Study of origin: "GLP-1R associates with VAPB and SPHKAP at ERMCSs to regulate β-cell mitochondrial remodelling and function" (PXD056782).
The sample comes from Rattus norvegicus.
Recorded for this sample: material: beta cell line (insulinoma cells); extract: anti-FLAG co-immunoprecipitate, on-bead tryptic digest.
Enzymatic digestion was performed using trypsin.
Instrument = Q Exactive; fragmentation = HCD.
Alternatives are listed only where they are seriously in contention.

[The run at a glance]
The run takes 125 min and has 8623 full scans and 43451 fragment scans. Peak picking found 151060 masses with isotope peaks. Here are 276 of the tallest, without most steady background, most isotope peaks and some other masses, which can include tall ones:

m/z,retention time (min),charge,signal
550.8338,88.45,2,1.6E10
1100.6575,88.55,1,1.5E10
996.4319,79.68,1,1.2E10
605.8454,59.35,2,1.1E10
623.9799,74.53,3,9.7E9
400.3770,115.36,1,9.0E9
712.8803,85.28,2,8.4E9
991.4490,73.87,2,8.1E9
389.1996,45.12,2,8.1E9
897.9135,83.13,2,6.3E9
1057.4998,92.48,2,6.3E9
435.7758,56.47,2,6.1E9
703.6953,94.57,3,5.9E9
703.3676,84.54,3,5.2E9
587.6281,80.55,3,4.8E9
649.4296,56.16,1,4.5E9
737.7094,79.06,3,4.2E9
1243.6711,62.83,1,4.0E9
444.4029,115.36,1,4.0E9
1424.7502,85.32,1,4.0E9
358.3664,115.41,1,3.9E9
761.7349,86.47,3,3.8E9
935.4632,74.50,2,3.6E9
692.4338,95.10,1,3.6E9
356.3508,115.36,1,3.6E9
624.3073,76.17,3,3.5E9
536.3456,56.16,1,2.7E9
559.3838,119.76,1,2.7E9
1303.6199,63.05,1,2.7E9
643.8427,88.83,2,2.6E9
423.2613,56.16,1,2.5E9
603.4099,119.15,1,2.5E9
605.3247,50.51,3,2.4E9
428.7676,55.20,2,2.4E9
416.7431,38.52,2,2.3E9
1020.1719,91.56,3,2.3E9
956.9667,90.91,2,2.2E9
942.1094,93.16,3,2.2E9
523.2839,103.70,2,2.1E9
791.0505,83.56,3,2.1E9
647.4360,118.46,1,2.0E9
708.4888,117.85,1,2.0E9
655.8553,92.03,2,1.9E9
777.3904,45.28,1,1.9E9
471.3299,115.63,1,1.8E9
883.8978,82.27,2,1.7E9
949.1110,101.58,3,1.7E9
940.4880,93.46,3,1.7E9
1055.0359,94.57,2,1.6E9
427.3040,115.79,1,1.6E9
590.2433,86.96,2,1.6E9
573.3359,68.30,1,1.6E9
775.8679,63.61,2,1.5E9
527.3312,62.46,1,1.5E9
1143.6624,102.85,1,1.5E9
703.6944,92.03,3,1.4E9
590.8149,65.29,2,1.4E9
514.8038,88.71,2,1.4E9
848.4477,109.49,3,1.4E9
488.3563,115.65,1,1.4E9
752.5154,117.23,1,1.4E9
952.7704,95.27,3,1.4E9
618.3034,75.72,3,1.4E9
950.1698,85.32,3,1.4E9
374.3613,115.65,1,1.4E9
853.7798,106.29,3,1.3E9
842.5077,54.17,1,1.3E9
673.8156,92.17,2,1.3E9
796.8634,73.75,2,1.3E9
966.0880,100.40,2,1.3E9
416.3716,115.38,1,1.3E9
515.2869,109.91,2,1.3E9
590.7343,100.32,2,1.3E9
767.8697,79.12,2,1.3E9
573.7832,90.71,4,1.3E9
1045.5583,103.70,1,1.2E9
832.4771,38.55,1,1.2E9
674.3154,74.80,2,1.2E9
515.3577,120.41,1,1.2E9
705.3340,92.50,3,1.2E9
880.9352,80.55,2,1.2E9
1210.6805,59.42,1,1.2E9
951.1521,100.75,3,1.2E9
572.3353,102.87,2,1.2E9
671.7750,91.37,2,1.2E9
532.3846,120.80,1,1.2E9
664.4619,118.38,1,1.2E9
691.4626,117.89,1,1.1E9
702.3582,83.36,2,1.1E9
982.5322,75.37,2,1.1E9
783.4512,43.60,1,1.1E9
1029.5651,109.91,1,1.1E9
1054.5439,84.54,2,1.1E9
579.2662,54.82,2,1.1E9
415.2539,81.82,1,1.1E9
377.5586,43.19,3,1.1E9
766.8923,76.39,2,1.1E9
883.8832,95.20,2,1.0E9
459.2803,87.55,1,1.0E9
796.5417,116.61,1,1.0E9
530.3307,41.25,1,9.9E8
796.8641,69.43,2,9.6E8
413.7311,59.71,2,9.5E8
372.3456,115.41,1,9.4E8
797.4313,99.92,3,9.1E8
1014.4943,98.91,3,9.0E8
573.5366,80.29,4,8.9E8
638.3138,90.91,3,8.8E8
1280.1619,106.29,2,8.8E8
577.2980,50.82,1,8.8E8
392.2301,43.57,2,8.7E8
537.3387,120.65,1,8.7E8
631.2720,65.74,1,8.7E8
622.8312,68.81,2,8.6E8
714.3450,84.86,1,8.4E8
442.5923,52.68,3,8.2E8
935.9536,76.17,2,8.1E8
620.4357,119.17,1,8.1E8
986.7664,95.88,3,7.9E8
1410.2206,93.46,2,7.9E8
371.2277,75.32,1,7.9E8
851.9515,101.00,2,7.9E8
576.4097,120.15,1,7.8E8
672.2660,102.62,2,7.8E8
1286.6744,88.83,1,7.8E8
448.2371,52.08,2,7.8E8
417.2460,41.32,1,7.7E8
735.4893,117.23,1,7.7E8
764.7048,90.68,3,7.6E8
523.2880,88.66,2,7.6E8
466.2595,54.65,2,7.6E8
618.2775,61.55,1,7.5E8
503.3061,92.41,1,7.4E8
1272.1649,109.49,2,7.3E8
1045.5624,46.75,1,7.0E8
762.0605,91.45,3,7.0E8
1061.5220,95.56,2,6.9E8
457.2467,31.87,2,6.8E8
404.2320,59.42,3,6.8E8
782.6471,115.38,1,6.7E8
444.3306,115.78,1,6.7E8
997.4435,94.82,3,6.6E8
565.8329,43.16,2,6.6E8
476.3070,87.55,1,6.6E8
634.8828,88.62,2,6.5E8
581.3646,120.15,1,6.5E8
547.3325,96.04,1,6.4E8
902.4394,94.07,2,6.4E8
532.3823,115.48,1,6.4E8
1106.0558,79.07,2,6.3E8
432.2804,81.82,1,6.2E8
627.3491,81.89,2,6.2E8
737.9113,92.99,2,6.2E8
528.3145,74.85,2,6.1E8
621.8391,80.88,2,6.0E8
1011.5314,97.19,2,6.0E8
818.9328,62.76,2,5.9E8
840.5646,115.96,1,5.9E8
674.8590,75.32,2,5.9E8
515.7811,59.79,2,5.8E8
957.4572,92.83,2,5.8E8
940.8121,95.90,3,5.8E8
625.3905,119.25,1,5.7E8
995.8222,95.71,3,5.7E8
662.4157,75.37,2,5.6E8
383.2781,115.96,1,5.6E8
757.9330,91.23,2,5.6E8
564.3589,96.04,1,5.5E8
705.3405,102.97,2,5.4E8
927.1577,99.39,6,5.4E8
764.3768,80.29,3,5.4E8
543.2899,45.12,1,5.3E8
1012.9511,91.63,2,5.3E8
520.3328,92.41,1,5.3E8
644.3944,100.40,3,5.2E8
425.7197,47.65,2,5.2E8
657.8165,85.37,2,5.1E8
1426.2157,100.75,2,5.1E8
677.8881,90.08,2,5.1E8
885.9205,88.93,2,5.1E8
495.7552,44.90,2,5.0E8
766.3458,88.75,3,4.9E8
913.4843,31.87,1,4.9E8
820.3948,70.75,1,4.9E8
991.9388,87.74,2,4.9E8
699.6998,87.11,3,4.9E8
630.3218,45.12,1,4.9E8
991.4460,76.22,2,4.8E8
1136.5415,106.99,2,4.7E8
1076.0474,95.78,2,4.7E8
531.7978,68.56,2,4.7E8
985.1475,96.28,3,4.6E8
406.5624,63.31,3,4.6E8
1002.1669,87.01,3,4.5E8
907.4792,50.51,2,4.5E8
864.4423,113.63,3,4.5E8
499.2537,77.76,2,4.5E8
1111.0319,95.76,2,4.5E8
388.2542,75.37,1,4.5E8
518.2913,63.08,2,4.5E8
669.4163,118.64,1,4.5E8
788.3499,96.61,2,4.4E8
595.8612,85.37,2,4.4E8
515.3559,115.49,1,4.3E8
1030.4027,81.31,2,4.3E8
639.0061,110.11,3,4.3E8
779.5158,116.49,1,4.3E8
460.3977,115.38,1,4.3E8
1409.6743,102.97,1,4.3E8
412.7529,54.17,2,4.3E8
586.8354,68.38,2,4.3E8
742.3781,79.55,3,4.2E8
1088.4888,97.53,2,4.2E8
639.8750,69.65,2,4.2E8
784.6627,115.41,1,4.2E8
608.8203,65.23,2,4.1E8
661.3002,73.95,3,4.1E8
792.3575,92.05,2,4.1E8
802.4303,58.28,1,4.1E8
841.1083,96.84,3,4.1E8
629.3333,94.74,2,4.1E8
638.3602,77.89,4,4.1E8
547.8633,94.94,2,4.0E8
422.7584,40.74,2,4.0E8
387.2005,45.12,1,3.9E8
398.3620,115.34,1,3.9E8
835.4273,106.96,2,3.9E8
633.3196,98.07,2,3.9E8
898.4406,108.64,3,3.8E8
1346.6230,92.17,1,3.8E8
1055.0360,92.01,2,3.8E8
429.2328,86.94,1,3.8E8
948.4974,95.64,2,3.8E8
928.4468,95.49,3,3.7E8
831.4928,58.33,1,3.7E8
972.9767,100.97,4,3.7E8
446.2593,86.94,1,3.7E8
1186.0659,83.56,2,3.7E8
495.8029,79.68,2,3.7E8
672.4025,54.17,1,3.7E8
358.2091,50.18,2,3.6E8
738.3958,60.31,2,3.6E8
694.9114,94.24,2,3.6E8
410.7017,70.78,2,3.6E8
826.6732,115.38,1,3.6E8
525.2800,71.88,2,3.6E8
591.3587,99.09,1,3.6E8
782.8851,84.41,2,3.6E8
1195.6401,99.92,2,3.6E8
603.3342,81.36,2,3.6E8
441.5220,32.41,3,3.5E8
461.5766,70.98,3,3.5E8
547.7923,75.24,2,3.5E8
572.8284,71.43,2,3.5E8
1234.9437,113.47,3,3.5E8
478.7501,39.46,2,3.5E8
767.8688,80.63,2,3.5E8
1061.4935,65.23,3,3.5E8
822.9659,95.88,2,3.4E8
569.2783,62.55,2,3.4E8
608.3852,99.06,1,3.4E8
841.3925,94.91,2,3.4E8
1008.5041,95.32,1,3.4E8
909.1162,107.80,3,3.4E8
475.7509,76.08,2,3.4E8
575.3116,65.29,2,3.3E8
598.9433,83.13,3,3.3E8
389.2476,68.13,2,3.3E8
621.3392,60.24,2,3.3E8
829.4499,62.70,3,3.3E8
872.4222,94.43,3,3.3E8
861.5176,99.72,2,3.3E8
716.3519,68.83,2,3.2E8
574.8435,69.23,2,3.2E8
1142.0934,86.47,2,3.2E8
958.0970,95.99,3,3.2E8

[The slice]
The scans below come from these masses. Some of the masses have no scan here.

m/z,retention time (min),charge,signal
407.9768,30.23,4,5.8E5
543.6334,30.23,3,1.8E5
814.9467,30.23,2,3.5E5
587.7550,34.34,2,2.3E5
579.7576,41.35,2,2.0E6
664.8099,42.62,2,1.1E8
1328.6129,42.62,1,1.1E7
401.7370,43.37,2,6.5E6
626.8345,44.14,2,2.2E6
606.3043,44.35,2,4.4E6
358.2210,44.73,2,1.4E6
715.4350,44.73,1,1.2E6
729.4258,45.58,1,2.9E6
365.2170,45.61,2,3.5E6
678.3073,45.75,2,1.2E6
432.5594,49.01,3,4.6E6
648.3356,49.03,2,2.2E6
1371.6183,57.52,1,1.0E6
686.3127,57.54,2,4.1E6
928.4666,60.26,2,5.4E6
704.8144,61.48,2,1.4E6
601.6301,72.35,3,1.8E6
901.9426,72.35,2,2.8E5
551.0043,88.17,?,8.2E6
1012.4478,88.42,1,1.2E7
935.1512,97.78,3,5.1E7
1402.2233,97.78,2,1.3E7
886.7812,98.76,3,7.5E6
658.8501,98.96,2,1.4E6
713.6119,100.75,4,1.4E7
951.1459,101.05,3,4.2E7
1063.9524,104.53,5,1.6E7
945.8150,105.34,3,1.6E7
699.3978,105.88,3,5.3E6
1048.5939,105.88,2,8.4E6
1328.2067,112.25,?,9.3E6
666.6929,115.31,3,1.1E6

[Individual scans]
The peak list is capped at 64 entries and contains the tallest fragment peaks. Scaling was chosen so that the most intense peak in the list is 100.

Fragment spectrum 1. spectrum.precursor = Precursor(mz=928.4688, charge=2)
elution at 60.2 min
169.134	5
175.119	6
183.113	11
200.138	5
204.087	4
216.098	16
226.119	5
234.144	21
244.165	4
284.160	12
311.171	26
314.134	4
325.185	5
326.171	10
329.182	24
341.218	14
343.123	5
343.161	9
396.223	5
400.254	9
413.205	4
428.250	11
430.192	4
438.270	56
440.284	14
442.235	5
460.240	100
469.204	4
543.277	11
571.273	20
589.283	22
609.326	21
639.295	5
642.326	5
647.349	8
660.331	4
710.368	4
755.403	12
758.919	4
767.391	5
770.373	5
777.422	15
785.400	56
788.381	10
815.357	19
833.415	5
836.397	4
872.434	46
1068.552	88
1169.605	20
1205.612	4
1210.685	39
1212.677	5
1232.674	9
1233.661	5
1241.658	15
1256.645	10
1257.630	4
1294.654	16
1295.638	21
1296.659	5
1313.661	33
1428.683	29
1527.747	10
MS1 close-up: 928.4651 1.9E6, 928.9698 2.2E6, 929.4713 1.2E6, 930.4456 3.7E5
Peptide call: LSQVN[Deamidated]GSTPVSPVEPESK, confident, 99%
Matched peaks:
m/z 183.113: b2-H2O
m/z 216.098: int(SQ)
m/z 234.144: y2
m/z 284.160: int(PVS)
m/z 311.171: b3-H2O
m/z 314.134: int(PES)
m/z 326.171: int(PVE)
m/z 329.182: b3
m/z 343.161: int(QVN[Deamidated])
m/z 400.254: a4
m/z 413.205: int(SPVE)
m/z 428.250: b4
m/z 430.192: int(SQVN[Deamidated])
m/z 442.235: y4-H2O
m/z 460.240: y4
m/z 543.277: b5
m/z 571.273: y5-H2O
m/z 589.283: y5
m/z 609.326: int(PVSPVE)
m/z 639.295: int(PVEPES)
m/z 767.391: y7-H2O
m/z 770.373: b8-H2O
m/z 785.400: y7
m/z 788.381: b8
m/z 872.434: y8
m/z 1068.552: y10
m/z 1169.605: y11
m/z 1256.645: y12
m/z 1295.638: y13-H2O
m/z 1313.661: y13
m/z 1428.683: y14
m/z 1527.747: y15

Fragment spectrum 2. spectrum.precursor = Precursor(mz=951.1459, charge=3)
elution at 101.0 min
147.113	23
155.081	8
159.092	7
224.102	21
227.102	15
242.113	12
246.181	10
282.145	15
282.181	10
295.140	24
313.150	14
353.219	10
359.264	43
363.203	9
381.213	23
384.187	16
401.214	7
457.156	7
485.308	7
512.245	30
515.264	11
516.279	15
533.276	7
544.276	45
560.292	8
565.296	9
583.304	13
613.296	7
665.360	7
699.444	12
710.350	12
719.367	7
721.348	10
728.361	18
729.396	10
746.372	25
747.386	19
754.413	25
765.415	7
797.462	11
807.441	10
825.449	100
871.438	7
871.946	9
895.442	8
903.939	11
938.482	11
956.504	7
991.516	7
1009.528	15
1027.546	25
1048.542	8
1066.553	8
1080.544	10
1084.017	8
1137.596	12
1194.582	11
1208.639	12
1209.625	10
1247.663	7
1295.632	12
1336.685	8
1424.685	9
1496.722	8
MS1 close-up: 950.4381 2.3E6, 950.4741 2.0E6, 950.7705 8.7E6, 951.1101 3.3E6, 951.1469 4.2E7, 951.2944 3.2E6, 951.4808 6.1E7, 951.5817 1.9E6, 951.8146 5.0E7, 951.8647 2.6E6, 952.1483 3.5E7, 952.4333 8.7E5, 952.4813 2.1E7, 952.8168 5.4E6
Peptide call: TTPPSVYPLAPGSAAQTNSM[Oxidation]VTLGC[Dioxidation]LVK, doubtful, 35%
Matched peaks:
m/z 147.113: y1
m/z 224.102: int(PGS-H2O)
m/z 242.113: int(PGS)
m/z 246.181: y2
m/z 282.145: b3-H2O
m/z 282.181: int(PLA)
m/z 313.150: int(APGS)
m/z 359.264: y3
m/z 381.213: int(PPSV)
m/z 384.187: int(PGSAA)
m/z 512.245: int(PGSAAQ)
m/z 544.276: int(PPSVY)
m/z 565.296: b6-H2O
m/z 583.304: b6
m/z 721.348: y13^2
m/z 728.361: b7-H2O
m/z 746.372: b7
m/z 765.415: y7
m/z 903.939: y18-H2O^2
m/z 938.482: b9-H2O
m/z 956.504: b9
m/z 1009.528: b10-H2O
m/z 1027.546: b10
m/z 1080.544: y10-H2O
m/z 1194.582: y11-H2O
m/z 1295.632: y12-H2O
m/z 1424.685: y13-NH3

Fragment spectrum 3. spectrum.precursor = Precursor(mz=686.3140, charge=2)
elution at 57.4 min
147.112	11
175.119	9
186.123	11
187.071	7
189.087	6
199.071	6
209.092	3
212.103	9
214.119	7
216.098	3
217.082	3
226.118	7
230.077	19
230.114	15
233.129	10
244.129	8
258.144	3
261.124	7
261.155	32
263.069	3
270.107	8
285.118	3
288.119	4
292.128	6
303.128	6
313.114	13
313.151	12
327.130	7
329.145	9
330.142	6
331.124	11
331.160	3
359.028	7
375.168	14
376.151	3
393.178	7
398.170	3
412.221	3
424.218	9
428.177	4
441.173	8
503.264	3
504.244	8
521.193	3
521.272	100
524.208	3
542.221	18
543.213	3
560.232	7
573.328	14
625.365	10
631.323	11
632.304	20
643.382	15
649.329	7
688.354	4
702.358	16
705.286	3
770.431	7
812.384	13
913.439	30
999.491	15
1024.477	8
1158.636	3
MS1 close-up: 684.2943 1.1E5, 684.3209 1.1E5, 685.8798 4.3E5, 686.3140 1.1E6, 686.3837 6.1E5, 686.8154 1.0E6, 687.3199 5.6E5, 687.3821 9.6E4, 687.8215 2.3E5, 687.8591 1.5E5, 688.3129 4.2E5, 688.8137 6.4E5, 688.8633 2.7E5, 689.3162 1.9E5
Peptide call: [Carbamyl]-ADTQTYQPYNK, fairly confident, 90%
Matched peaks:
m/z 147.112: y1
m/z 189.087: int(DT-CO)
m/z 199.071: int(DT-H2O)
m/z 212.103: int(TQ-H2O)
m/z 217.082: int(DT)
m/z 226.118: int(QP)
m/z 230.077: b2
m/z 230.114: int(TQ)
m/z 233.129: int(PY-CO)
m/z 244.129: y2-NH3
m/z 261.124: int(PY)
m/z 261.155: y2
m/z 292.128: int(YQ)
m/z 303.128: a3
m/z 313.114: b3-H2O
m/z 313.151: int(TQT-H2O)
m/z 331.124: b3
m/z 331.160: int(TQT)
m/z 375.168: int(PYN)
m/z 393.178: int(QTY)
m/z 424.218: y3
m/z 441.173: b4-H2O
m/z 503.264: y4-H2O
m/z 504.244: y4-NH3
m/z 521.272: y4
m/z 542.221: b5-H2O
m/z 560.232: b5
m/z 632.304: y5-NH3
m/z 649.329: y5
m/z 705.286: b6-H2O
m/z 812.384: y6
m/z 913.439: y7
m/z 1024.477: y8-NH3

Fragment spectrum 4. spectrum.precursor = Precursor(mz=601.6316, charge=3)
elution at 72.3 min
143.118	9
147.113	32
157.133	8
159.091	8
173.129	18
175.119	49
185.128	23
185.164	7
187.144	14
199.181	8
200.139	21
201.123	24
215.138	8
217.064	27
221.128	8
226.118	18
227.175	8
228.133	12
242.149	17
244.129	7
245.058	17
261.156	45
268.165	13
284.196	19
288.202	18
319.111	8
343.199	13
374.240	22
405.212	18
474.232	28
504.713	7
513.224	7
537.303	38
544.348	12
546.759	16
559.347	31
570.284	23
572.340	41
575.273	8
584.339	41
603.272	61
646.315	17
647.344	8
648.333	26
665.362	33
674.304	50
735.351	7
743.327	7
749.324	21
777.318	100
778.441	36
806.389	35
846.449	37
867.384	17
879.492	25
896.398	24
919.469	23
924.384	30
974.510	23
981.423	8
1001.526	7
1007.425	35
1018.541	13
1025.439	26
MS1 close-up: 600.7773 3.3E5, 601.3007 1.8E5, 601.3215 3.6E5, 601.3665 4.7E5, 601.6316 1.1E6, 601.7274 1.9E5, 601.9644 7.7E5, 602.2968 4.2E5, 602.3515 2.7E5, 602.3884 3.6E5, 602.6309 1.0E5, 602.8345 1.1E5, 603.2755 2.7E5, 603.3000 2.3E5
Peptide call: RSTEEACFTLQYLNK, confident, 99%
Matched peaks:
m/z 147.113: y1
m/z 187.144: int(TL-CO)
m/z 200.139: int(LN-CO)
m/z 215.138: int(TL)
m/z 228.133: int(LN)
m/z 242.149: int(LQ)
m/z 244.129: y2-NH3
m/z 261.156: y2
m/z 343.199: int(TLQ)
m/z 374.240: y3
m/z 405.212: int(LQY)
m/z 474.232: b4
m/z 504.713: b9-NH3^2
m/z 513.224: b9^2
m/z 537.303: y4
m/z 575.273: a5
m/z 603.272: b5
m/z 646.315: a6
m/z 648.333: y5-NH3
m/z 665.362: y5
m/z 674.304: b6
m/z 749.324: a7
m/z 777.318: b7
m/z 778.441: y6
m/z 879.492: y7
m/z 896.398: a8
m/z 924.384: b8
m/z 1007.425: b9-H2O
m/z 1025.439: b9

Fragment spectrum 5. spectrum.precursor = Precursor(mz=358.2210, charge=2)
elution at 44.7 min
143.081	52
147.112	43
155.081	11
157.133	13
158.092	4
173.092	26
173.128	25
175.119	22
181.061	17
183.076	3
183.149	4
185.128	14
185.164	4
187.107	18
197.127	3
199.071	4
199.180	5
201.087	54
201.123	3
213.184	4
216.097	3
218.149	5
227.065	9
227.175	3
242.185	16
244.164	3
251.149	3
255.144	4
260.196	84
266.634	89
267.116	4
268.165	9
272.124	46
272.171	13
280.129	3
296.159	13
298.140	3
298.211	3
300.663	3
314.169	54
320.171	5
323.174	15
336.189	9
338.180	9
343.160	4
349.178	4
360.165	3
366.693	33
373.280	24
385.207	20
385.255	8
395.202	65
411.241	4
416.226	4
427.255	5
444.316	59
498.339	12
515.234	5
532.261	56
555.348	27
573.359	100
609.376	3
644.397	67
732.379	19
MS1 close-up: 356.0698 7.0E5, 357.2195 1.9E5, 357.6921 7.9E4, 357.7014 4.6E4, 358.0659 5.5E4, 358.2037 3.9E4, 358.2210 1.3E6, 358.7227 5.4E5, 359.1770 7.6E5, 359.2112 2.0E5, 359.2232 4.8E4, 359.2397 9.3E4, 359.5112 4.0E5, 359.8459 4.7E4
Peptide call: AAEAILK, fairly confident, 90%
Matched peaks:
m/z 143.081: b2
m/z 147.112: y1
m/z 157.133: int(AI-CO)
m/z 173.092: int(AE-CO)
m/z 183.076: int(AE-H2O)
m/z 185.128: int(AI)
m/z 199.180: int(IL-CO)
m/z 201.087: int(AE)
m/z 227.175: int(IL)
m/z 242.185: y2-H2O
m/z 260.196: y2
m/z 272.124: b3
m/z 296.159: int(EAI-H2O)
m/z 298.211: int(AIL)
m/z 314.169: int(EAI)
m/z 343.160: b4
m/z 373.280: y3
m/z 385.207: int(AEAI)
m/z 427.255: int(EAIL)
m/z 444.316: y4
m/z 555.348: y5-H2O
m/z 573.359: y5
m/z 644.397: y6

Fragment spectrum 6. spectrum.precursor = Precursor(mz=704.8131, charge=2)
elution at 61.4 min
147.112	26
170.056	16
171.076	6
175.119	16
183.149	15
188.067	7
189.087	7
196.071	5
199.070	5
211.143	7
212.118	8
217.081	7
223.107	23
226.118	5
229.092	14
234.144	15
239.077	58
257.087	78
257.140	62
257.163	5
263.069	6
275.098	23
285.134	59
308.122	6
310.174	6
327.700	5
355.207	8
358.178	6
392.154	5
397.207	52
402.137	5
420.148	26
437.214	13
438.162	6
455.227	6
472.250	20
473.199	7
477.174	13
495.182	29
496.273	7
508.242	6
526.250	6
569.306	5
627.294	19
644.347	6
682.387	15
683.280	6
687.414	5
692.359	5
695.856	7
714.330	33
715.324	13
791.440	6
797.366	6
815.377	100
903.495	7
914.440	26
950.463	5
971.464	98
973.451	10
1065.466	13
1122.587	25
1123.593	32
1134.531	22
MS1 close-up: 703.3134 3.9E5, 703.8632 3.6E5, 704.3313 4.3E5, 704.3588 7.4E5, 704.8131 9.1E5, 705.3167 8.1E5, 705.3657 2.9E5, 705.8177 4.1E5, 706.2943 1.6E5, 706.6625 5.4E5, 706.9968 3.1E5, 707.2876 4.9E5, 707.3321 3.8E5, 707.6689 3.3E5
Peptide call: [Carbamyl]-GSSYGVTSTESYK, fairly confident, 90%
Matched peaks:
m/z 147.112: y1
m/z 170.056: b2-H2O
m/z 171.076: int(TS-H2O)
m/z 188.067: b2
m/z 189.087: int(TS)
m/z 199.070: int(ES-H2O)
m/z 217.081: int(ES)
m/z 257.087: b3-H2O
m/z 275.098: b3
m/z 308.122: int(SYG)
m/z 310.174: y2
m/z 397.207: y3
m/z 420.148: b4-H2O
m/z 438.162: b4
m/z 477.174: b5-H2O
m/z 495.182: b5
m/z 508.242: y4-H2O
m/z 526.250: y4
m/z 627.294: y5
m/z 714.330: y6
m/z 797.366: y7-H2O
m/z 815.377: y7
m/z 914.440: y8
m/z 971.464: y9
m/z 1134.531: y10

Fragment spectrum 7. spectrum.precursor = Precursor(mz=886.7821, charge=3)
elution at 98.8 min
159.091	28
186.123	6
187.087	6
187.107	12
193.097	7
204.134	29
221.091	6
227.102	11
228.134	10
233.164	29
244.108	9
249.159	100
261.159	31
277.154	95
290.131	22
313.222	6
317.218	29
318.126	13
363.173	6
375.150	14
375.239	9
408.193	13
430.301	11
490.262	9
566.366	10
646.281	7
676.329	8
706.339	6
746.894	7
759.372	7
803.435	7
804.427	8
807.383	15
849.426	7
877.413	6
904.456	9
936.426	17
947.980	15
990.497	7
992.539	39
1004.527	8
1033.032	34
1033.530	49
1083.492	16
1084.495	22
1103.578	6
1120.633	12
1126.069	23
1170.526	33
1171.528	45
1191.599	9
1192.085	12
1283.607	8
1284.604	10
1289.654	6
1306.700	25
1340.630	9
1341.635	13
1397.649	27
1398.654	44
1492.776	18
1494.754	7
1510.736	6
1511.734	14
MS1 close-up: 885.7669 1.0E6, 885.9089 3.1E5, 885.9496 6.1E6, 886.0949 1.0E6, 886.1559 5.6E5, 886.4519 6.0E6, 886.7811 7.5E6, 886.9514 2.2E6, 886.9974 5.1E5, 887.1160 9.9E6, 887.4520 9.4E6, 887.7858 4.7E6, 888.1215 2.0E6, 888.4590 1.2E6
Peptide call: YLMWGLSSDLWGEKPNTSYIIGK, confident, 99%
Matched peaks:
m/z 159.091: immonium W
m/z 186.123: y2-H2O
m/z 187.107: y2-NH3
m/z 204.134: y2
m/z 244.108: int(WG)
m/z 249.159: a2
m/z 277.154: b2
m/z 290.131: int(MW-CO)
m/z 317.218: y3
m/z 318.126: int(MW)
m/z 375.150: int(MWG)
m/z 408.193: b3
m/z 430.301: y4
m/z 676.329: int(PNTSYI)
m/z 746.894: y13^2
m/z 803.435: y14^2
m/z 904.456: y16^2
m/z 947.980: y17^2
m/z 992.539: y9
m/z 1004.527: y18^2
m/z 1033.032: y19^2
m/z 1033.530: y19^2 isotope
m/z 1120.633: y10
m/z 1126.069: y20^2
m/z 1191.599: y21^2
m/z 1306.700: y12
m/z 1492.776: y13

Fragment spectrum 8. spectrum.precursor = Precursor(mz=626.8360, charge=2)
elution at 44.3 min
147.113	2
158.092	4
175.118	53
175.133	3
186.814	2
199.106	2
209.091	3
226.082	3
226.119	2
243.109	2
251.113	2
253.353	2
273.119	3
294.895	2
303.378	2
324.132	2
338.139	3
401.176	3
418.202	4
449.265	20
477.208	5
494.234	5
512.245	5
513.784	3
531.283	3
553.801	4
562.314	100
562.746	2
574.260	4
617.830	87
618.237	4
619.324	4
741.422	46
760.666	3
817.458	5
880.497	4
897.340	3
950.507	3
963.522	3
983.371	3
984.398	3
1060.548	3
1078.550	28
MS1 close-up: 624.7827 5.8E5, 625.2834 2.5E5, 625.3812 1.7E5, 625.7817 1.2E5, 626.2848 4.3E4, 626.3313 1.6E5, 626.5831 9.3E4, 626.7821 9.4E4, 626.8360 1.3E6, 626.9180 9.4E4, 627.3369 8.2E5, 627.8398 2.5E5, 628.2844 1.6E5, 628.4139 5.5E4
Peptide call: EPERPLLQDR, confident, 99%
Matched peaks:
m/z 158.092: y1-NH3
m/z 175.118: y1
m/z 199.106: a2
m/z 209.091: b2-H2O
m/z 273.119: y2-NH3
m/z 401.176: y3-NH3
m/z 418.202: y3
m/z 449.265: y7^2
m/z 494.234: b4-H2O
m/z 512.245: b4
m/z 513.784: y8^2
m/z 531.283: y4
m/z 553.801: y9-NH3^2
m/z 562.314: y9^2
m/z 617.830: parent-H2O^2
m/z 741.422: y6
m/z 817.458: b7-H2O
m/z 880.497: y7-NH3
m/z 963.522: b8
m/z 1060.548: b9-H2O
m/z 1078.550: b9

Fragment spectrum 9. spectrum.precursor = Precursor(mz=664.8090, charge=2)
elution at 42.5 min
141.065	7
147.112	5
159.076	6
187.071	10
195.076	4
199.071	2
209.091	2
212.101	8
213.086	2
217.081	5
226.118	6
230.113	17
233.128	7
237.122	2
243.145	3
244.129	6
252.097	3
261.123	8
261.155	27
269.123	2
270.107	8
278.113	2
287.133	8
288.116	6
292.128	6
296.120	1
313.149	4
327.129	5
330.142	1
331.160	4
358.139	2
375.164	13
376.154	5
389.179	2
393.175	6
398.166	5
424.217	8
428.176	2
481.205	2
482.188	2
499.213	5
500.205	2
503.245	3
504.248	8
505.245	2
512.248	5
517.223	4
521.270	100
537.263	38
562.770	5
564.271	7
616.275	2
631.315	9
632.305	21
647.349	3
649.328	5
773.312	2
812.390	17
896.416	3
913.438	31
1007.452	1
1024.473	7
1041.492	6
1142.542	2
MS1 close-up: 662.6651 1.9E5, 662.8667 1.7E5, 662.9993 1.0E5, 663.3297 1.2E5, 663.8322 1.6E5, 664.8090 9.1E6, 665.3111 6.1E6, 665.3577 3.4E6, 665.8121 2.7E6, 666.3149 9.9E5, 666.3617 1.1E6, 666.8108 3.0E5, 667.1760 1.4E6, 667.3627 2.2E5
Compared with scan 3, the neutral mass is about 43.01 Da lighter. The peaks in common include scan 3's y1, y2, y3, y4, y5, y6 and y7. Shifted by that mass: scan 3's b2 to 187.071, b3 to 288.116, b5 to 517.223.
Peptide call: ADTQTYQPYNK, confident, 99%
Matched peaks:
m/z 147.112: y1
m/z 159.076: a2
m/z 187.071: b2
m/z 199.071: int(DT-H2O)
m/z 212.101: int(TQ-H2O)
m/z 217.081: int(DT)
m/z 226.118: int(QP)
m/z 230.113: int(TQ)
m/z 233.128: int(PY-CO)
m/z 243.145: y2-H2O
m/z 244.129: y2-NH3
m/z 261.123: int(PY)
m/z 261.155: y2
m/z 270.107: b3-H2O
m/z 278.113: int(YN)
m/z 288.116: b3
m/z 292.128: int(YQ)
m/z 313.149: int(TQT-H2O)
m/z 331.160: int(TQT)
m/z 375.164: int(PYN)
m/z 389.179: int(YQP)
m/z 393.175: int(QTY)
m/z 398.166: b4-H2O
m/z 424.217: y3
m/z 499.213: b5-H2O
m/z 504.248: y4-NH3
m/z 512.248: y8-H2O^2
m/z 517.223: b5
m/z 521.270: y4
m/z 562.770: y9-H2O^2
m/z 632.305: y5-NH3
m/z 649.328: y5
m/z 812.390: y6
m/z 896.416: y7-NH3
m/z 913.438: y7
m/z 1024.473: y8-NH3
m/z 1041.492: y8
m/z 1142.542: y9

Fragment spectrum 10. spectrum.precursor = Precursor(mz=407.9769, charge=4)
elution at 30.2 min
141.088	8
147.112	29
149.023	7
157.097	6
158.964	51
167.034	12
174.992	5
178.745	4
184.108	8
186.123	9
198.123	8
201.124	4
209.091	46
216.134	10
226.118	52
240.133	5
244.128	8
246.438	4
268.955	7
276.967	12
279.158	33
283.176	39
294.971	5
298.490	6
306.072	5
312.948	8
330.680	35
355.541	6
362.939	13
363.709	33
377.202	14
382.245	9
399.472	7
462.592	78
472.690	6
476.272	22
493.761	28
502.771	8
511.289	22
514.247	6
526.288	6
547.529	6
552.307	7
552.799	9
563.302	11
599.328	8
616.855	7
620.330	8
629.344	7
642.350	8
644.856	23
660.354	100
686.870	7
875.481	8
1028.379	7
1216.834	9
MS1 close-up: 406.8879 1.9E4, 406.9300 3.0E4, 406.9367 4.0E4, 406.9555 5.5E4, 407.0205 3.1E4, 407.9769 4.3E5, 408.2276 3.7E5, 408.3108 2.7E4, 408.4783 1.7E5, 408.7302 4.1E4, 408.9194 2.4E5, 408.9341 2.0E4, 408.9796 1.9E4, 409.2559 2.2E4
Peptide call: DKPGKVESKPSVTEK, confident, 99%
Matched peaks:
m/z 147.112: y1
m/z 186.123: int(GK)
m/z 201.124: int(VT)
m/z 216.134: a2
m/z 226.118: b2-H2O
m/z 244.128: b2
m/z 283.176: int(KPG)
m/z 330.680: y6^2
m/z 377.202: y3
m/z 382.245: int(PGKV)
m/z 462.592: y13^3
m/z 476.272: y4
m/z 493.761: y9-H2O^2
m/z 502.771: y9^2
m/z 511.289: int(PGKVE)
m/z 514.247: int(PSVTE)
m/z 563.302: y5
m/z 642.350: y6-H2O
m/z 644.856: y12^2
m/z 660.354: y6
m/z 875.481: y8

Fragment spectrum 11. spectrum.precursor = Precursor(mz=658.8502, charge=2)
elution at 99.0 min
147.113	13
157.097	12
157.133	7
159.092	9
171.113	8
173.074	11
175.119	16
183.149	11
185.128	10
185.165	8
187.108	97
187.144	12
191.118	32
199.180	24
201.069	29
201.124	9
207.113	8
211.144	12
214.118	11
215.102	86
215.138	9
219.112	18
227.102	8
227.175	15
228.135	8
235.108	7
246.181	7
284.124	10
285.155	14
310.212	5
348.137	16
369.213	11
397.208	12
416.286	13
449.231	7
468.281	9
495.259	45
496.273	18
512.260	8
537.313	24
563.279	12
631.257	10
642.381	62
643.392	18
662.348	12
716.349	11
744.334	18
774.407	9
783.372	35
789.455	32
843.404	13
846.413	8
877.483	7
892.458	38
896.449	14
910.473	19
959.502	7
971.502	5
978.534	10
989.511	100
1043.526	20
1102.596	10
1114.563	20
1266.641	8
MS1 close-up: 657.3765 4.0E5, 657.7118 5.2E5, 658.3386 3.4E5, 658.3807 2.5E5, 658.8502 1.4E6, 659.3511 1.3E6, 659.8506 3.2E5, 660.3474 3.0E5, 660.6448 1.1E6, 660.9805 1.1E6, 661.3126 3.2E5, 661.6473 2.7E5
Peptide call: DVLPCFPEGLVK, confident, 99%
Matched peaks:
m/z 147.113: y1
m/z 171.113: int(GL)
m/z 173.074: int(PC-CO)
m/z 183.149: int(LP-CO)
m/z 187.108: a2
m/z 201.069: int(PC)
m/z 211.144: int(LP)
m/z 215.102: b2
m/z 227.102: int(PE)
m/z 246.181: y2
m/z 284.124: int(PEG)
m/z 310.212: int(VLP)
m/z 348.137: int(PCF)
m/z 397.208: int(PEGL)
m/z 416.286: y4
m/z 495.259: y9^2
m/z 496.273: int(PEGLV)
m/z 631.257: int(PCFPEG)
m/z 642.381: y6
m/z 789.455: y7
m/z 892.458: y8
m/z 971.502: y9-H2O
m/z 989.511: y9
m/z 1102.596: y10

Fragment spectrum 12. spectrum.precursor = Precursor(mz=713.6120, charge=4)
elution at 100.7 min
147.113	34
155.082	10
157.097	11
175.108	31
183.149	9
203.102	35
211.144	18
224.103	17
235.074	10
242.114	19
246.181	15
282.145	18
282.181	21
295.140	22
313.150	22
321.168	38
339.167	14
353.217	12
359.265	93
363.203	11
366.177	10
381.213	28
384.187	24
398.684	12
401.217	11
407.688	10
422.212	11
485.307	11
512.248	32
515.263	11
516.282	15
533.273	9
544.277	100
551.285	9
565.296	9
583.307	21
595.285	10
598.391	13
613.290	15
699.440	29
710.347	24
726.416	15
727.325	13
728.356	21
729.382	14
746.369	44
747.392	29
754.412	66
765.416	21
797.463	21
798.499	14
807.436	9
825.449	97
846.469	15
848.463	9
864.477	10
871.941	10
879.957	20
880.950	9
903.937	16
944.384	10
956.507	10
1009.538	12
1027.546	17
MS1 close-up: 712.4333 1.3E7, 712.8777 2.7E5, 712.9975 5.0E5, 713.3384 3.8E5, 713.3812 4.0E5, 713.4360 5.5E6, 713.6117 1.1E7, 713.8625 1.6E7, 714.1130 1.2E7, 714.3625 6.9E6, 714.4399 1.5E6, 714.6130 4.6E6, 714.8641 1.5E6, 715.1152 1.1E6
Peptide call: TTPPSVYPLAPGSAAQTNSM[Oxidation]VTLGC[Dioxidation]LVK, doubtful, 25%; else TTPPSVYPLAP[Oxidation]GSAAQTNSMVTLGC[Dioxidation]LVK, doubtful, 15%
Matched peaks for the first candidate:
m/z 147.113: y1
m/z 175.108: a2
m/z 203.102: b2
m/z 224.103: int(PGS-H2O)
m/z 242.114: int(PGS)
m/z 246.181: y2
m/z 282.145: b3-H2O
m/z 282.181: int(PLA)
m/z 313.150: int(APGS)
m/z 359.265: y3
m/z 381.213: int(PPSV)
m/z 384.187: int(PGSAA)
m/z 512.248: int(PGSAAQ)
m/z 544.277: int(PPSVY)
m/z 551.285: y5
m/z 565.296: b6-H2O
m/z 583.307: b6
m/z 728.356: b7-H2O
m/z 746.369: b7
m/z 765.416: y7
m/z 846.469: y8-H2O
m/z 864.477: y8
m/z 903.937: y18-H2O^2
m/z 956.507: b9
m/z 1009.538: b10-H2O
m/z 1027.546: b10

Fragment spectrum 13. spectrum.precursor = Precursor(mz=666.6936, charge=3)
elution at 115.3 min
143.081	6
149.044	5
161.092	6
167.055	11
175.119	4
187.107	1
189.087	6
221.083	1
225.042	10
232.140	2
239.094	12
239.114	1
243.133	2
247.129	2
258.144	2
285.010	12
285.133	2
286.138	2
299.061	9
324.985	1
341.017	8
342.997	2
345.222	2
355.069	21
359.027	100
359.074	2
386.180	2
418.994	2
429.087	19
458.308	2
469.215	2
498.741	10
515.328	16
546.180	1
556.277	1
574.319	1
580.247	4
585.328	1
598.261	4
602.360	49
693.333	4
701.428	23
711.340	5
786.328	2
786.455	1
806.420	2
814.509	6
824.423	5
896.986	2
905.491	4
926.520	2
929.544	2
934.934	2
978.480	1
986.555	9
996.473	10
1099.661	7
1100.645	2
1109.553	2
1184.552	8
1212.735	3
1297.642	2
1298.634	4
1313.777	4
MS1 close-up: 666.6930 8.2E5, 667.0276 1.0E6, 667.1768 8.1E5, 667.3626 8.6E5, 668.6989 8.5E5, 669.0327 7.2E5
Peptide call: STPDFHTIIGDIVSGLLGR, confident, 99%
Matched peaks:
m/z 161.092: a2
m/z 175.119: y1
m/z 189.087: b2
m/z 232.140: y2
m/z 258.144: a3
m/z 286.138: b3
m/z 345.222: y3
m/z 386.180: int(FHT)
m/z 458.308: y4
m/z 515.328: y5
m/z 585.328: y6-NH3
m/z 598.261: int(PDFHT)
m/z 602.360: y6
m/z 701.428: y7
m/z 711.340: int(PDFHTI)
m/z 786.328: b7
m/z 814.509: y8
m/z 896.986: y17-NH3^2
m/z 905.491: y17^2
m/z 929.544: y9
m/z 986.555: y10
m/z 1099.661: y11
m/z 1184.552: b11
m/z 1212.735: y12
m/z 1297.642: b12
m/z 1313.777: y13

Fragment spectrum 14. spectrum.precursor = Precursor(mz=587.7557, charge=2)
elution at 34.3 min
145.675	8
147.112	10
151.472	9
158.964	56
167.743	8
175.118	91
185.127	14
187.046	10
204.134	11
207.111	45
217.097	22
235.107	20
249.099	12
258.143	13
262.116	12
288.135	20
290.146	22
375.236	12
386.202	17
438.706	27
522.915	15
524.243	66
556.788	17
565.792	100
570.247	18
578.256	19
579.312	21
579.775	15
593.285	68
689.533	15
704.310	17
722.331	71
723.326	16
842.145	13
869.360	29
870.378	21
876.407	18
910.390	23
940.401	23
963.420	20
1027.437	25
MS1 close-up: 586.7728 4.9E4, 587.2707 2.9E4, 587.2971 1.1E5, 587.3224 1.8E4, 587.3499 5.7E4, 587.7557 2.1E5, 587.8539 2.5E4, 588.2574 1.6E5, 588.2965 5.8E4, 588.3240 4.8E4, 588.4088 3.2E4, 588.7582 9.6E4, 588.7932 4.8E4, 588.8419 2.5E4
Peptide call: FSAM[Oxidation]ESSSQGK, confident, 99%
Matched peaks:
m/z 147.112: y1
m/z 204.134: y2
m/z 207.111: a2
m/z 217.097: b2-H2O
m/z 235.107: b2
m/z 288.135: b3-H2O
m/z 593.285: y6
m/z 704.310: y7-H2O
m/z 722.331: y7
m/z 869.360: y8
m/z 876.407: y9-CH4SO
m/z 940.401: y9
m/z 1027.437: y10

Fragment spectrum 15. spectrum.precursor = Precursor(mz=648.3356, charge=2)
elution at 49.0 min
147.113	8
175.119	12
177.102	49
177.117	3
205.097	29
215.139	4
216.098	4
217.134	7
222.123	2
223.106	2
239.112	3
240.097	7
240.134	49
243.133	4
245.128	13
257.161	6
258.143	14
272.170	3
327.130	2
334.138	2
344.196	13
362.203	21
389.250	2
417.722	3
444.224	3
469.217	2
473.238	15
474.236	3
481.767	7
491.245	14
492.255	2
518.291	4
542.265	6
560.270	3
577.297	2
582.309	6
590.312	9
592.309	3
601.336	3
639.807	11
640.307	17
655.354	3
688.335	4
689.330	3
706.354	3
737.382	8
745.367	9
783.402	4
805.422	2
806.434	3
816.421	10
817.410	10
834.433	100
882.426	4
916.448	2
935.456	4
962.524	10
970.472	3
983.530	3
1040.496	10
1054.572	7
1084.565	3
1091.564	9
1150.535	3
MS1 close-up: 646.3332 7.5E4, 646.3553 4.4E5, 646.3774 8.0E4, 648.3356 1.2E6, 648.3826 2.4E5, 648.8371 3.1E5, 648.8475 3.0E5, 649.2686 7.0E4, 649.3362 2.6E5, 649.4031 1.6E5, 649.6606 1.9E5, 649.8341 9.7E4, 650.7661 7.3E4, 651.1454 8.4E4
Peptide call: GFEKPFVESQK, confident, 99%
Matched peaks:
m/z 147.113: y1
m/z 177.102: a2
m/z 205.097: b2
m/z 216.098: int(SQ)
m/z 217.134: int(PF-CO)
m/z 245.128: int(PF)
m/z 257.161: y2-H2O
m/z 258.143: y2-NH3
m/z 334.138: b3
m/z 344.196: int(PFV)
m/z 362.203: y3
m/z 417.722: y7^2
m/z 444.224: b4-H2O
m/z 473.238: y4-H2O
m/z 481.767: y8^2
m/z 491.245: y4
m/z 560.270: int(PFVES)
m/z 590.312: y5
m/z 689.330: b6-NH3
m/z 706.354: b6
m/z 737.382: y6
m/z 805.422: b7
m/z 816.421: y7-H2O
m/z 817.410: y7-NH3
m/z 834.433: y7
m/z 916.448: b8-H2O
m/z 962.524: y8
m/z 1091.564: y9
Likely co-fragmented peptide: IEASLQHEITR/2 at m/z 648.85, with y1 175.119, b2 243.133, y3 389.250, y4 518.291, y5 655.354, y8 983.530

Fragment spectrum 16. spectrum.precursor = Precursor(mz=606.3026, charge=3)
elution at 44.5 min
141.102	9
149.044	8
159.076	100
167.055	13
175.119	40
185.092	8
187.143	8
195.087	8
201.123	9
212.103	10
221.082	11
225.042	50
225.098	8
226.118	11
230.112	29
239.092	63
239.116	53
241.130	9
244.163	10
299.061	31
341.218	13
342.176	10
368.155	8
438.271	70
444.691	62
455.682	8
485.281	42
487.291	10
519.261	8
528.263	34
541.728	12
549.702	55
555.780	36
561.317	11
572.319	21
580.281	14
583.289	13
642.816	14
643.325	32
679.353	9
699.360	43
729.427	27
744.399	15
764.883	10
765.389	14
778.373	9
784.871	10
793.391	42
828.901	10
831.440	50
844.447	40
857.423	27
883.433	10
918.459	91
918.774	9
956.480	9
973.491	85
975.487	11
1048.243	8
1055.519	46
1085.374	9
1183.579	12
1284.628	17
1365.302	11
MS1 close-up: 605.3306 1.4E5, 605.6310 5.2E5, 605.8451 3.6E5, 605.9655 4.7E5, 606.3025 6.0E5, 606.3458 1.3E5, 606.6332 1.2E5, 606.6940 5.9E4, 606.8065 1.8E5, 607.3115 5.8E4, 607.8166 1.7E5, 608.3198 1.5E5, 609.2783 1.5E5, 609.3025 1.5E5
Peptide call: TGAGMITQHSSTASPVNR selected as M+2, confident, 99%
Matched peaks:
m/z 159.076: b2
m/z 175.119: y1
m/z 185.092: int(SP)
m/z 212.103: b3-H2O
m/z 225.098: int(HS)
m/z 230.112: b3
m/z 485.281: y4
m/z 519.261: y10-H2O^2
m/z 528.263: y10^2
m/z 572.319: y5
m/z 583.289: y11-H2O^2
m/z 642.816: y12^2
m/z 699.360: y13^2
m/z 744.399: y7
m/z 764.883: y14^2
m/z 765.389: y14^2 isotope
m/z 784.871: y15-NH3^2
m/z 793.391: y15^2
m/z 828.901: y16^2
m/z 831.440: y8
m/z 857.423: y17^2
m/z 918.459: y9
m/z 1055.519: y10
m/z 1183.579: y11
m/z 1284.628: y12

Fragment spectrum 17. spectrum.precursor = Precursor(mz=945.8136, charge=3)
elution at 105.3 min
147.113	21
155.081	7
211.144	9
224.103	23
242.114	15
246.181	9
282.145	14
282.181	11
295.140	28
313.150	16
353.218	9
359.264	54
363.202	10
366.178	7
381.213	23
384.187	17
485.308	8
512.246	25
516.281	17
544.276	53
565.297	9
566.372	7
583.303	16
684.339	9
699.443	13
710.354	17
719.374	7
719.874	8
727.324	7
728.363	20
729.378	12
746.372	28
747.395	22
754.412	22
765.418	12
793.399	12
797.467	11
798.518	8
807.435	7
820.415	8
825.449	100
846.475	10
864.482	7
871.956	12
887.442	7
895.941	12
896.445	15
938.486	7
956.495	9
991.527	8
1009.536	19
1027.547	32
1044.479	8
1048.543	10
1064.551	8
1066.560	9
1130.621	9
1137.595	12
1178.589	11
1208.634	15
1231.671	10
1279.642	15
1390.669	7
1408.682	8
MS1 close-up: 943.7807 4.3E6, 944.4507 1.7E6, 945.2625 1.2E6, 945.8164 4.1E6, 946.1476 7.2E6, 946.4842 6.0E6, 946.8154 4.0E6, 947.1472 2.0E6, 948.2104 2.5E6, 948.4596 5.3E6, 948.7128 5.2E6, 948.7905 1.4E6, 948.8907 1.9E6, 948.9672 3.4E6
Peptide call: TTPPSVYPLAPGSAAQTNSMVTLGC[Dioxidation]LVK, doubtful, 35%
Matched peaks:
m/z 147.113: y1
m/z 224.103: int(PGS-H2O)
m/z 242.114: int(PGS)
m/z 246.181: y2
m/z 282.145: b3-H2O
m/z 282.181: int(PLA)
m/z 313.150: int(APGS)
m/z 359.264: y3
m/z 381.213: int(PPSV)
m/z 384.187: int(PGSAA)
m/z 512.246: int(PGSAAQ)
m/z 544.276: int(PPSVY)
m/z 565.297: b6-H2O
m/z 583.303: b6
m/z 728.363: b7-H2O
m/z 746.372: b7
m/z 747.395: y7-H2O
m/z 765.418: y7
m/z 846.475: y8-H2O
m/z 864.482: y8
m/z 895.941: y18-H2O^2
m/z 896.445: y18-NH3^2
m/z 938.486: b9-H2O
m/z 956.495: b9
m/z 1009.536: b10-H2O
m/z 1027.547: b10
m/z 1064.551: y10-H2O
m/z 1178.589: y11-H2O
m/z 1279.642: y12-H2O
m/z 1408.682: y13-NH3

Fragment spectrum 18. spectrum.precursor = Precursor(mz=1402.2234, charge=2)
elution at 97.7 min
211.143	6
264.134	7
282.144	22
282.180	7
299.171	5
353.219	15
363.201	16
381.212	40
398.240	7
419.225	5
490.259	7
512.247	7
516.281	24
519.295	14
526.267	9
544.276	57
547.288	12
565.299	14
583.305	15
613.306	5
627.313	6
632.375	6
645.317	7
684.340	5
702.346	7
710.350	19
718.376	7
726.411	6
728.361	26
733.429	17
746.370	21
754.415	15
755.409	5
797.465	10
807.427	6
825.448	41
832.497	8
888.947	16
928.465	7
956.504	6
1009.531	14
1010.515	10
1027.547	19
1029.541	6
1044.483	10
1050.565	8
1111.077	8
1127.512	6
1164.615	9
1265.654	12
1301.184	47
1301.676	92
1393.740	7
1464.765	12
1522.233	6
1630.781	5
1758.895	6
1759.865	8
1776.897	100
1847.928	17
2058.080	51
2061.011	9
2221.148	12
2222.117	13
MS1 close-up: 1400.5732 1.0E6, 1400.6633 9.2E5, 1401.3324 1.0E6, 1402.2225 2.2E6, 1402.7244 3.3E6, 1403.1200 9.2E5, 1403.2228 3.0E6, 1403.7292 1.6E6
Peptide call: TTPPSVYPLAPGSAAQTNSMVTLGCLVK, confident, 99%
Matched peaks:
m/z 211.143: int(PL)
m/z 282.144: b3-H2O
m/z 282.180: int(PLA)
m/z 381.212: int(PPSV)
m/z 512.247: int(PGSAAQ)
m/z 519.295: y5
m/z 544.276: int(PPSVY)
m/z 565.299: b6-H2O
m/z 583.305: b6
m/z 632.375: y6
m/z 718.376: a7
m/z 728.361: b7-H2O
m/z 733.429: y7
m/z 746.370: b7
m/z 832.497: y8
m/z 888.947: y18^2
m/z 956.504: b9
m/z 1009.531: b10-H2O
m/z 1027.547: b10
m/z 1029.541: y21^2
m/z 1050.565: y10
m/z 1111.077: y22^2
m/z 1164.615: y11
m/z 1265.654: y12
m/z 1301.184: y26^2
m/z 1301.676: y26^2 isotope
m/z 1393.740: y13
m/z 1464.765: y14
m/z 1758.895: y18-H2O
m/z 1759.865: y18-NH3
m/z 1776.897: y18
m/z 1847.928: y19
m/z 2058.080: y21
m/z 2221.148: y22

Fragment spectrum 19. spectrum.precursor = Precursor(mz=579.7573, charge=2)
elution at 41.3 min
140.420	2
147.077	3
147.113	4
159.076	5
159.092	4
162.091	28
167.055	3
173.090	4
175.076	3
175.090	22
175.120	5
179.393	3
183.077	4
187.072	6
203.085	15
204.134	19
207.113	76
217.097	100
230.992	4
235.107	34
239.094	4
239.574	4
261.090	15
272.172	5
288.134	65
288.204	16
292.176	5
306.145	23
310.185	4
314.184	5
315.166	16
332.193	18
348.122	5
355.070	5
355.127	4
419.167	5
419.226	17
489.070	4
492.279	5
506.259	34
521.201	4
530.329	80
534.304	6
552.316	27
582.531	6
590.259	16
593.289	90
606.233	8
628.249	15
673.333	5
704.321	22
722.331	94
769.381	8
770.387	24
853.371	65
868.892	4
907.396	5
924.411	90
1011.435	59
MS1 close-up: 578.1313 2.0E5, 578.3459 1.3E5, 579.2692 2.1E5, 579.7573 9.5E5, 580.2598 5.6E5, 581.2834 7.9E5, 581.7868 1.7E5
Relative to scan 14, the neutral mass is about 16.00 Da lighter. The peaks in common include that scan's b2, y1, y2, y6 and y7. Shifted by that mass: that scan's y8 to 853.371, y9 to 924.411, y10 to 1011.435.
Peptide call: FSAMESSSQGK, confident, 99%
Matched peaks:
m/z 147.113: y1
m/z 159.076: int(SA)
m/z 175.090: int(AM-CO)
m/z 203.085: int(AM)
m/z 204.134: y2
m/z 207.113: a2
m/z 217.097: b2-H2O
m/z 235.107: b2
m/z 261.090: int(ME)
m/z 288.134: b3-H2O
m/z 306.145: b3
m/z 314.184: y3-H2O
m/z 315.166: y3-NH3
m/z 332.193: y3
m/z 348.122: int(MES)
m/z 419.226: y4
m/z 506.259: y5
m/z 593.289: y6
m/z 704.321: y7-H2O
m/z 722.331: y7
m/z 853.371: y8
m/z 924.411: y9
m/z 1011.435: y10

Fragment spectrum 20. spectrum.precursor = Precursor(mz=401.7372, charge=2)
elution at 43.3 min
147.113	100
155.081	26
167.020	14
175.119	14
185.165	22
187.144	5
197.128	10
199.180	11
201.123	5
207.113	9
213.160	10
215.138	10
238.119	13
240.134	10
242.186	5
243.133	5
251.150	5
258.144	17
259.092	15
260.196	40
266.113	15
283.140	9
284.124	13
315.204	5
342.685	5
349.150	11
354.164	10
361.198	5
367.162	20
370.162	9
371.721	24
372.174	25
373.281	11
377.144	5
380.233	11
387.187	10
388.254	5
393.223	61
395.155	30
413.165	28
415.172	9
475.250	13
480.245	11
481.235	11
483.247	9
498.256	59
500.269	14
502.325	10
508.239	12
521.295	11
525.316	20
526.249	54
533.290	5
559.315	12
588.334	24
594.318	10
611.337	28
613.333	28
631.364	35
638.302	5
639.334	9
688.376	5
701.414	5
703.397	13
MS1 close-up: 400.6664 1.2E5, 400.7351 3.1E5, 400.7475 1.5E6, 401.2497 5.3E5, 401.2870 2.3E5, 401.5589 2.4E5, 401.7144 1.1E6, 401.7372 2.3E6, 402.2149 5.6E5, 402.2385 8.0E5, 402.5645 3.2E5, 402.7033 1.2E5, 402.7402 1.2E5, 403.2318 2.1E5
Peptide call: [Carbamyl]-GSIEILK, leaning, 70%
Matched peaks:
m/z 147.113: y1
m/z 242.186: y2-H2O
m/z 260.196: y2
m/z 283.140: b3-H2O
m/z 373.281: y3
m/z 393.223: parent-NH3^2
m/z 502.325: y4

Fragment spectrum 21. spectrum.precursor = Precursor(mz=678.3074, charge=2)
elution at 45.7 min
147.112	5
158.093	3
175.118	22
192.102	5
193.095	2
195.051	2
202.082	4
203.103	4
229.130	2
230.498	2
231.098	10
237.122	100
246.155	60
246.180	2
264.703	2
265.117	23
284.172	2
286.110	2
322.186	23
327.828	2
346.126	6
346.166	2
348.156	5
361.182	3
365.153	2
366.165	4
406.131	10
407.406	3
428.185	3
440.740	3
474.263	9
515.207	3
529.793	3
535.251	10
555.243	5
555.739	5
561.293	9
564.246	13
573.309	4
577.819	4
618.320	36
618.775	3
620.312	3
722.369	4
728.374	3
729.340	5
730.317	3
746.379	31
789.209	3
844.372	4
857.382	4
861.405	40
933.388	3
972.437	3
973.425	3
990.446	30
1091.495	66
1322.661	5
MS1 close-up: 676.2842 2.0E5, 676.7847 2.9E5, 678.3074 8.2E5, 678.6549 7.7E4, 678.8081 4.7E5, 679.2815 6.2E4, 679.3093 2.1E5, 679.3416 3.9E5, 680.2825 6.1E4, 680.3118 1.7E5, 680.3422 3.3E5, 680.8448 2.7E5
Peptide call: TYTEDQGSLDAR, confident, 99%
Matched peaks:
m/z 158.093: y1-NH3
m/z 175.118: y1
m/z 203.103: int(TE-CO)
m/z 229.130: y2-NH3
m/z 231.098: int(TE)
m/z 237.122: a2
m/z 246.155: y2
m/z 265.117: b2
m/z 346.126: int(TED)
m/z 348.156: b3-H2O
m/z 361.182: y3
m/z 366.165: b3
m/z 474.263: y4
m/z 561.293: y5
m/z 618.320: y6
m/z 618.775: y11-H2O^2
m/z 728.374: y7-H2O
m/z 746.379: y7
m/z 844.372: y8-NH3
m/z 861.405: y8
m/z 972.437: y9-H2O
m/z 973.425: y9-NH3
m/z 990.446: y9
m/z 1091.495: y10

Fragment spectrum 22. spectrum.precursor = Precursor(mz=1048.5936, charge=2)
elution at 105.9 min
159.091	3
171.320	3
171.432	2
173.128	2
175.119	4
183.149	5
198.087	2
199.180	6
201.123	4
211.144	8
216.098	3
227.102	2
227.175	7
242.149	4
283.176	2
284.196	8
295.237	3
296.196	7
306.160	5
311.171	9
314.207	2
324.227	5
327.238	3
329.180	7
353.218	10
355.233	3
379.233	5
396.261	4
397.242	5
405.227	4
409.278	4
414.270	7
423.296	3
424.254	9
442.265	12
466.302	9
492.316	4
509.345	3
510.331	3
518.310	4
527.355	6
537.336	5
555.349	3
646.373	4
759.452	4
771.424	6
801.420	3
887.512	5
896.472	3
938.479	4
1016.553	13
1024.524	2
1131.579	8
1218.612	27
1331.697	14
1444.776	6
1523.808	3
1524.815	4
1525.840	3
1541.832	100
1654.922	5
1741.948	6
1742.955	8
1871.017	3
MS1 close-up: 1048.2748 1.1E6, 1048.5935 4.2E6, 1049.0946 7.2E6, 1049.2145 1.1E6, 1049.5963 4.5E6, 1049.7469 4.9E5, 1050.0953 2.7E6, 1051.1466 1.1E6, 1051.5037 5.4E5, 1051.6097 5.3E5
Peptide call: LLGASLPLLSDEQLQLVMR, confident, 99%
Matched peaks:
m/z 173.128: int(SL-CO)
m/z 175.119: y1
m/z 183.149: int(LP-CO)
m/z 198.087: int(GAS-H2O)
m/z 199.180: a2
m/z 201.123: int(SL)
m/z 211.144: int(LP)
m/z 216.098: int(GAS)
m/z 227.175: b2
m/z 242.149: int(QL)
m/z 284.196: b3
m/z 296.196: int(LLS-H2O)
m/z 306.160: y2
m/z 314.207: int(LLS)
m/z 324.227: int(LPL)
m/z 327.238: a4
m/z 329.180: int(LGAS)
m/z 355.233: b4
m/z 405.227: y3
m/z 414.270: a5
m/z 424.254: b5-H2O
m/z 442.265: b5
m/z 518.310: y4
m/z 527.355: a6
m/z 537.336: b6-H2O
m/z 555.349: b6
m/z 646.373: y5
m/z 759.452: y6
m/z 771.424: y13^2
m/z 887.512: y7
m/z 1016.553: y8
m/z 1131.579: y9
m/z 1218.612: y10
m/z 1331.697: y11
m/z 1444.776: y12
m/z 1524.815: y13-NH3
m/z 1541.832: y13
m/z 1654.922: y14
m/z 1741.948: y15
m/z 1742.955: y15 isotope

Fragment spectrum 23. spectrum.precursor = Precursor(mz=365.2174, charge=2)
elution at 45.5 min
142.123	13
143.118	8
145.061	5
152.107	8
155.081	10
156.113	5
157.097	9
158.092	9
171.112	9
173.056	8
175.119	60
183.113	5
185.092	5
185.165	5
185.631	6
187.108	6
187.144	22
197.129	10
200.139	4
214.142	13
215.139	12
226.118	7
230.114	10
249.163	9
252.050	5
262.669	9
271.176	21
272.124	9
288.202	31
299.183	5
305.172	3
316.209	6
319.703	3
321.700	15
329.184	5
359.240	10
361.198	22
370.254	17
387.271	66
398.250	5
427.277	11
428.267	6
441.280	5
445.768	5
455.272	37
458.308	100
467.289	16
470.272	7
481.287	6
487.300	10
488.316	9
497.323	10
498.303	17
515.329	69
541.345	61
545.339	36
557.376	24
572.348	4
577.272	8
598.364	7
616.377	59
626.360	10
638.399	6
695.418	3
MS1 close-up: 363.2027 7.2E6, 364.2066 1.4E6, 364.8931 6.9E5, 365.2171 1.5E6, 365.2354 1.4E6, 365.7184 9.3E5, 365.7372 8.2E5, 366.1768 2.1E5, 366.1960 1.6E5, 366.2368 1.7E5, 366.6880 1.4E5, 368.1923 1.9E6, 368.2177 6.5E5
Peptide call: SPGSLIR, fairly confident, 85%
Matched peaks:
m/z 157.097: a2
m/z 158.092: y1-NH3
m/z 175.119: y1
m/z 185.092: b2
m/z 271.176: y2-NH3
m/z 288.202: y2
m/z 321.700: y6^2
m/z 488.316: y4
m/z 545.339: y5
Likely co-fragmented peptide: GDVAVIR/2 at m/z 365.22, with b2 173.056, b3 272.124, y3 387.271, y4 458.308, y5 557.376

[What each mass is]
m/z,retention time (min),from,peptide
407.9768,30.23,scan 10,DKPGKVESKPSVTEK
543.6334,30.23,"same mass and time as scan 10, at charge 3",DKPGKVESKPSVTEK
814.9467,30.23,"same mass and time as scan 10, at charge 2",DKPGKVESKPSVTEK
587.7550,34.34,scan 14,FSAM[Oxidation]ESSSQGK
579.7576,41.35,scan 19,FSAMESSSQGK
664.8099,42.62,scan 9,ADTQTYQPYNK
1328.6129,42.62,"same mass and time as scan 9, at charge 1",ADTQTYQPYNK
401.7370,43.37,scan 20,[Carbamyl]-GSIEILK (uncertain)
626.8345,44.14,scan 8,EPERPLLQDR
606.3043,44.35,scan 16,TGAGMITQHSSTASPVNR selected as M+2
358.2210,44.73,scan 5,AAEAILK
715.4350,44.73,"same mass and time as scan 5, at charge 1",AAEAILK
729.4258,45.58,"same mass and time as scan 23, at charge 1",SPGSLIR
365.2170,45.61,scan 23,SPGSLIR
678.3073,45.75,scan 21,TYTEDQGSLDAR
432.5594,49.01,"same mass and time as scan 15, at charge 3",GFEKPFVESQK
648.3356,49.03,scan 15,GFEKPFVESQK
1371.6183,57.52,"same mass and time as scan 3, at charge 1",[Carbamyl]-ADTQTYQPYNK
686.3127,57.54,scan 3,[Carbamyl]-ADTQTYQPYNK
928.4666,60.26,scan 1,LSQVN[Deamidated]GSTPVSPVEPESK
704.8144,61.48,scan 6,[Carbamyl]-GSSYGVTSTESYK
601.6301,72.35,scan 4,RSTEEACFTLQYLNK
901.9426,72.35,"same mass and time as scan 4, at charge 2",RSTEEACFTLQYLNK
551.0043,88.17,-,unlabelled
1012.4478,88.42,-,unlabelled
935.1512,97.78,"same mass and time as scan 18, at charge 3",TTPPSVYPLAPGSAAQTNSMVTLGCLVK
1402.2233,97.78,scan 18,TTPPSVYPLAPGSAAQTNSMVTLGCLVK
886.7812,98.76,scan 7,YLMWGLSSDLWGEKPNTSYIIGK
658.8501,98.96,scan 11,DVLPCFPEGLVK
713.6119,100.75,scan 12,TTPPSVYPLAPGSAAQTNSM[Oxidation]VTLGC[Dioxidation]LVK (only a guess)
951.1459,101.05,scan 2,TTPPSVYPLAPGSAAQTNSM[Oxidation]VTLGC[Dioxidation]LVK (only a guess)
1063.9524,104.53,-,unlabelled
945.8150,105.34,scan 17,TTPPSVYPLAPGSAAQTNSMVTLGC[Dioxidation]LVK (only a guess)
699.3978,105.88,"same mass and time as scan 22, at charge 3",LLGASLPLLSDEQLQLVMR
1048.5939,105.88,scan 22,LLGASLPLLSDEQLQLVMR
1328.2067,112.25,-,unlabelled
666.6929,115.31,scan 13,STPDFHTIIGDIVSGLLGR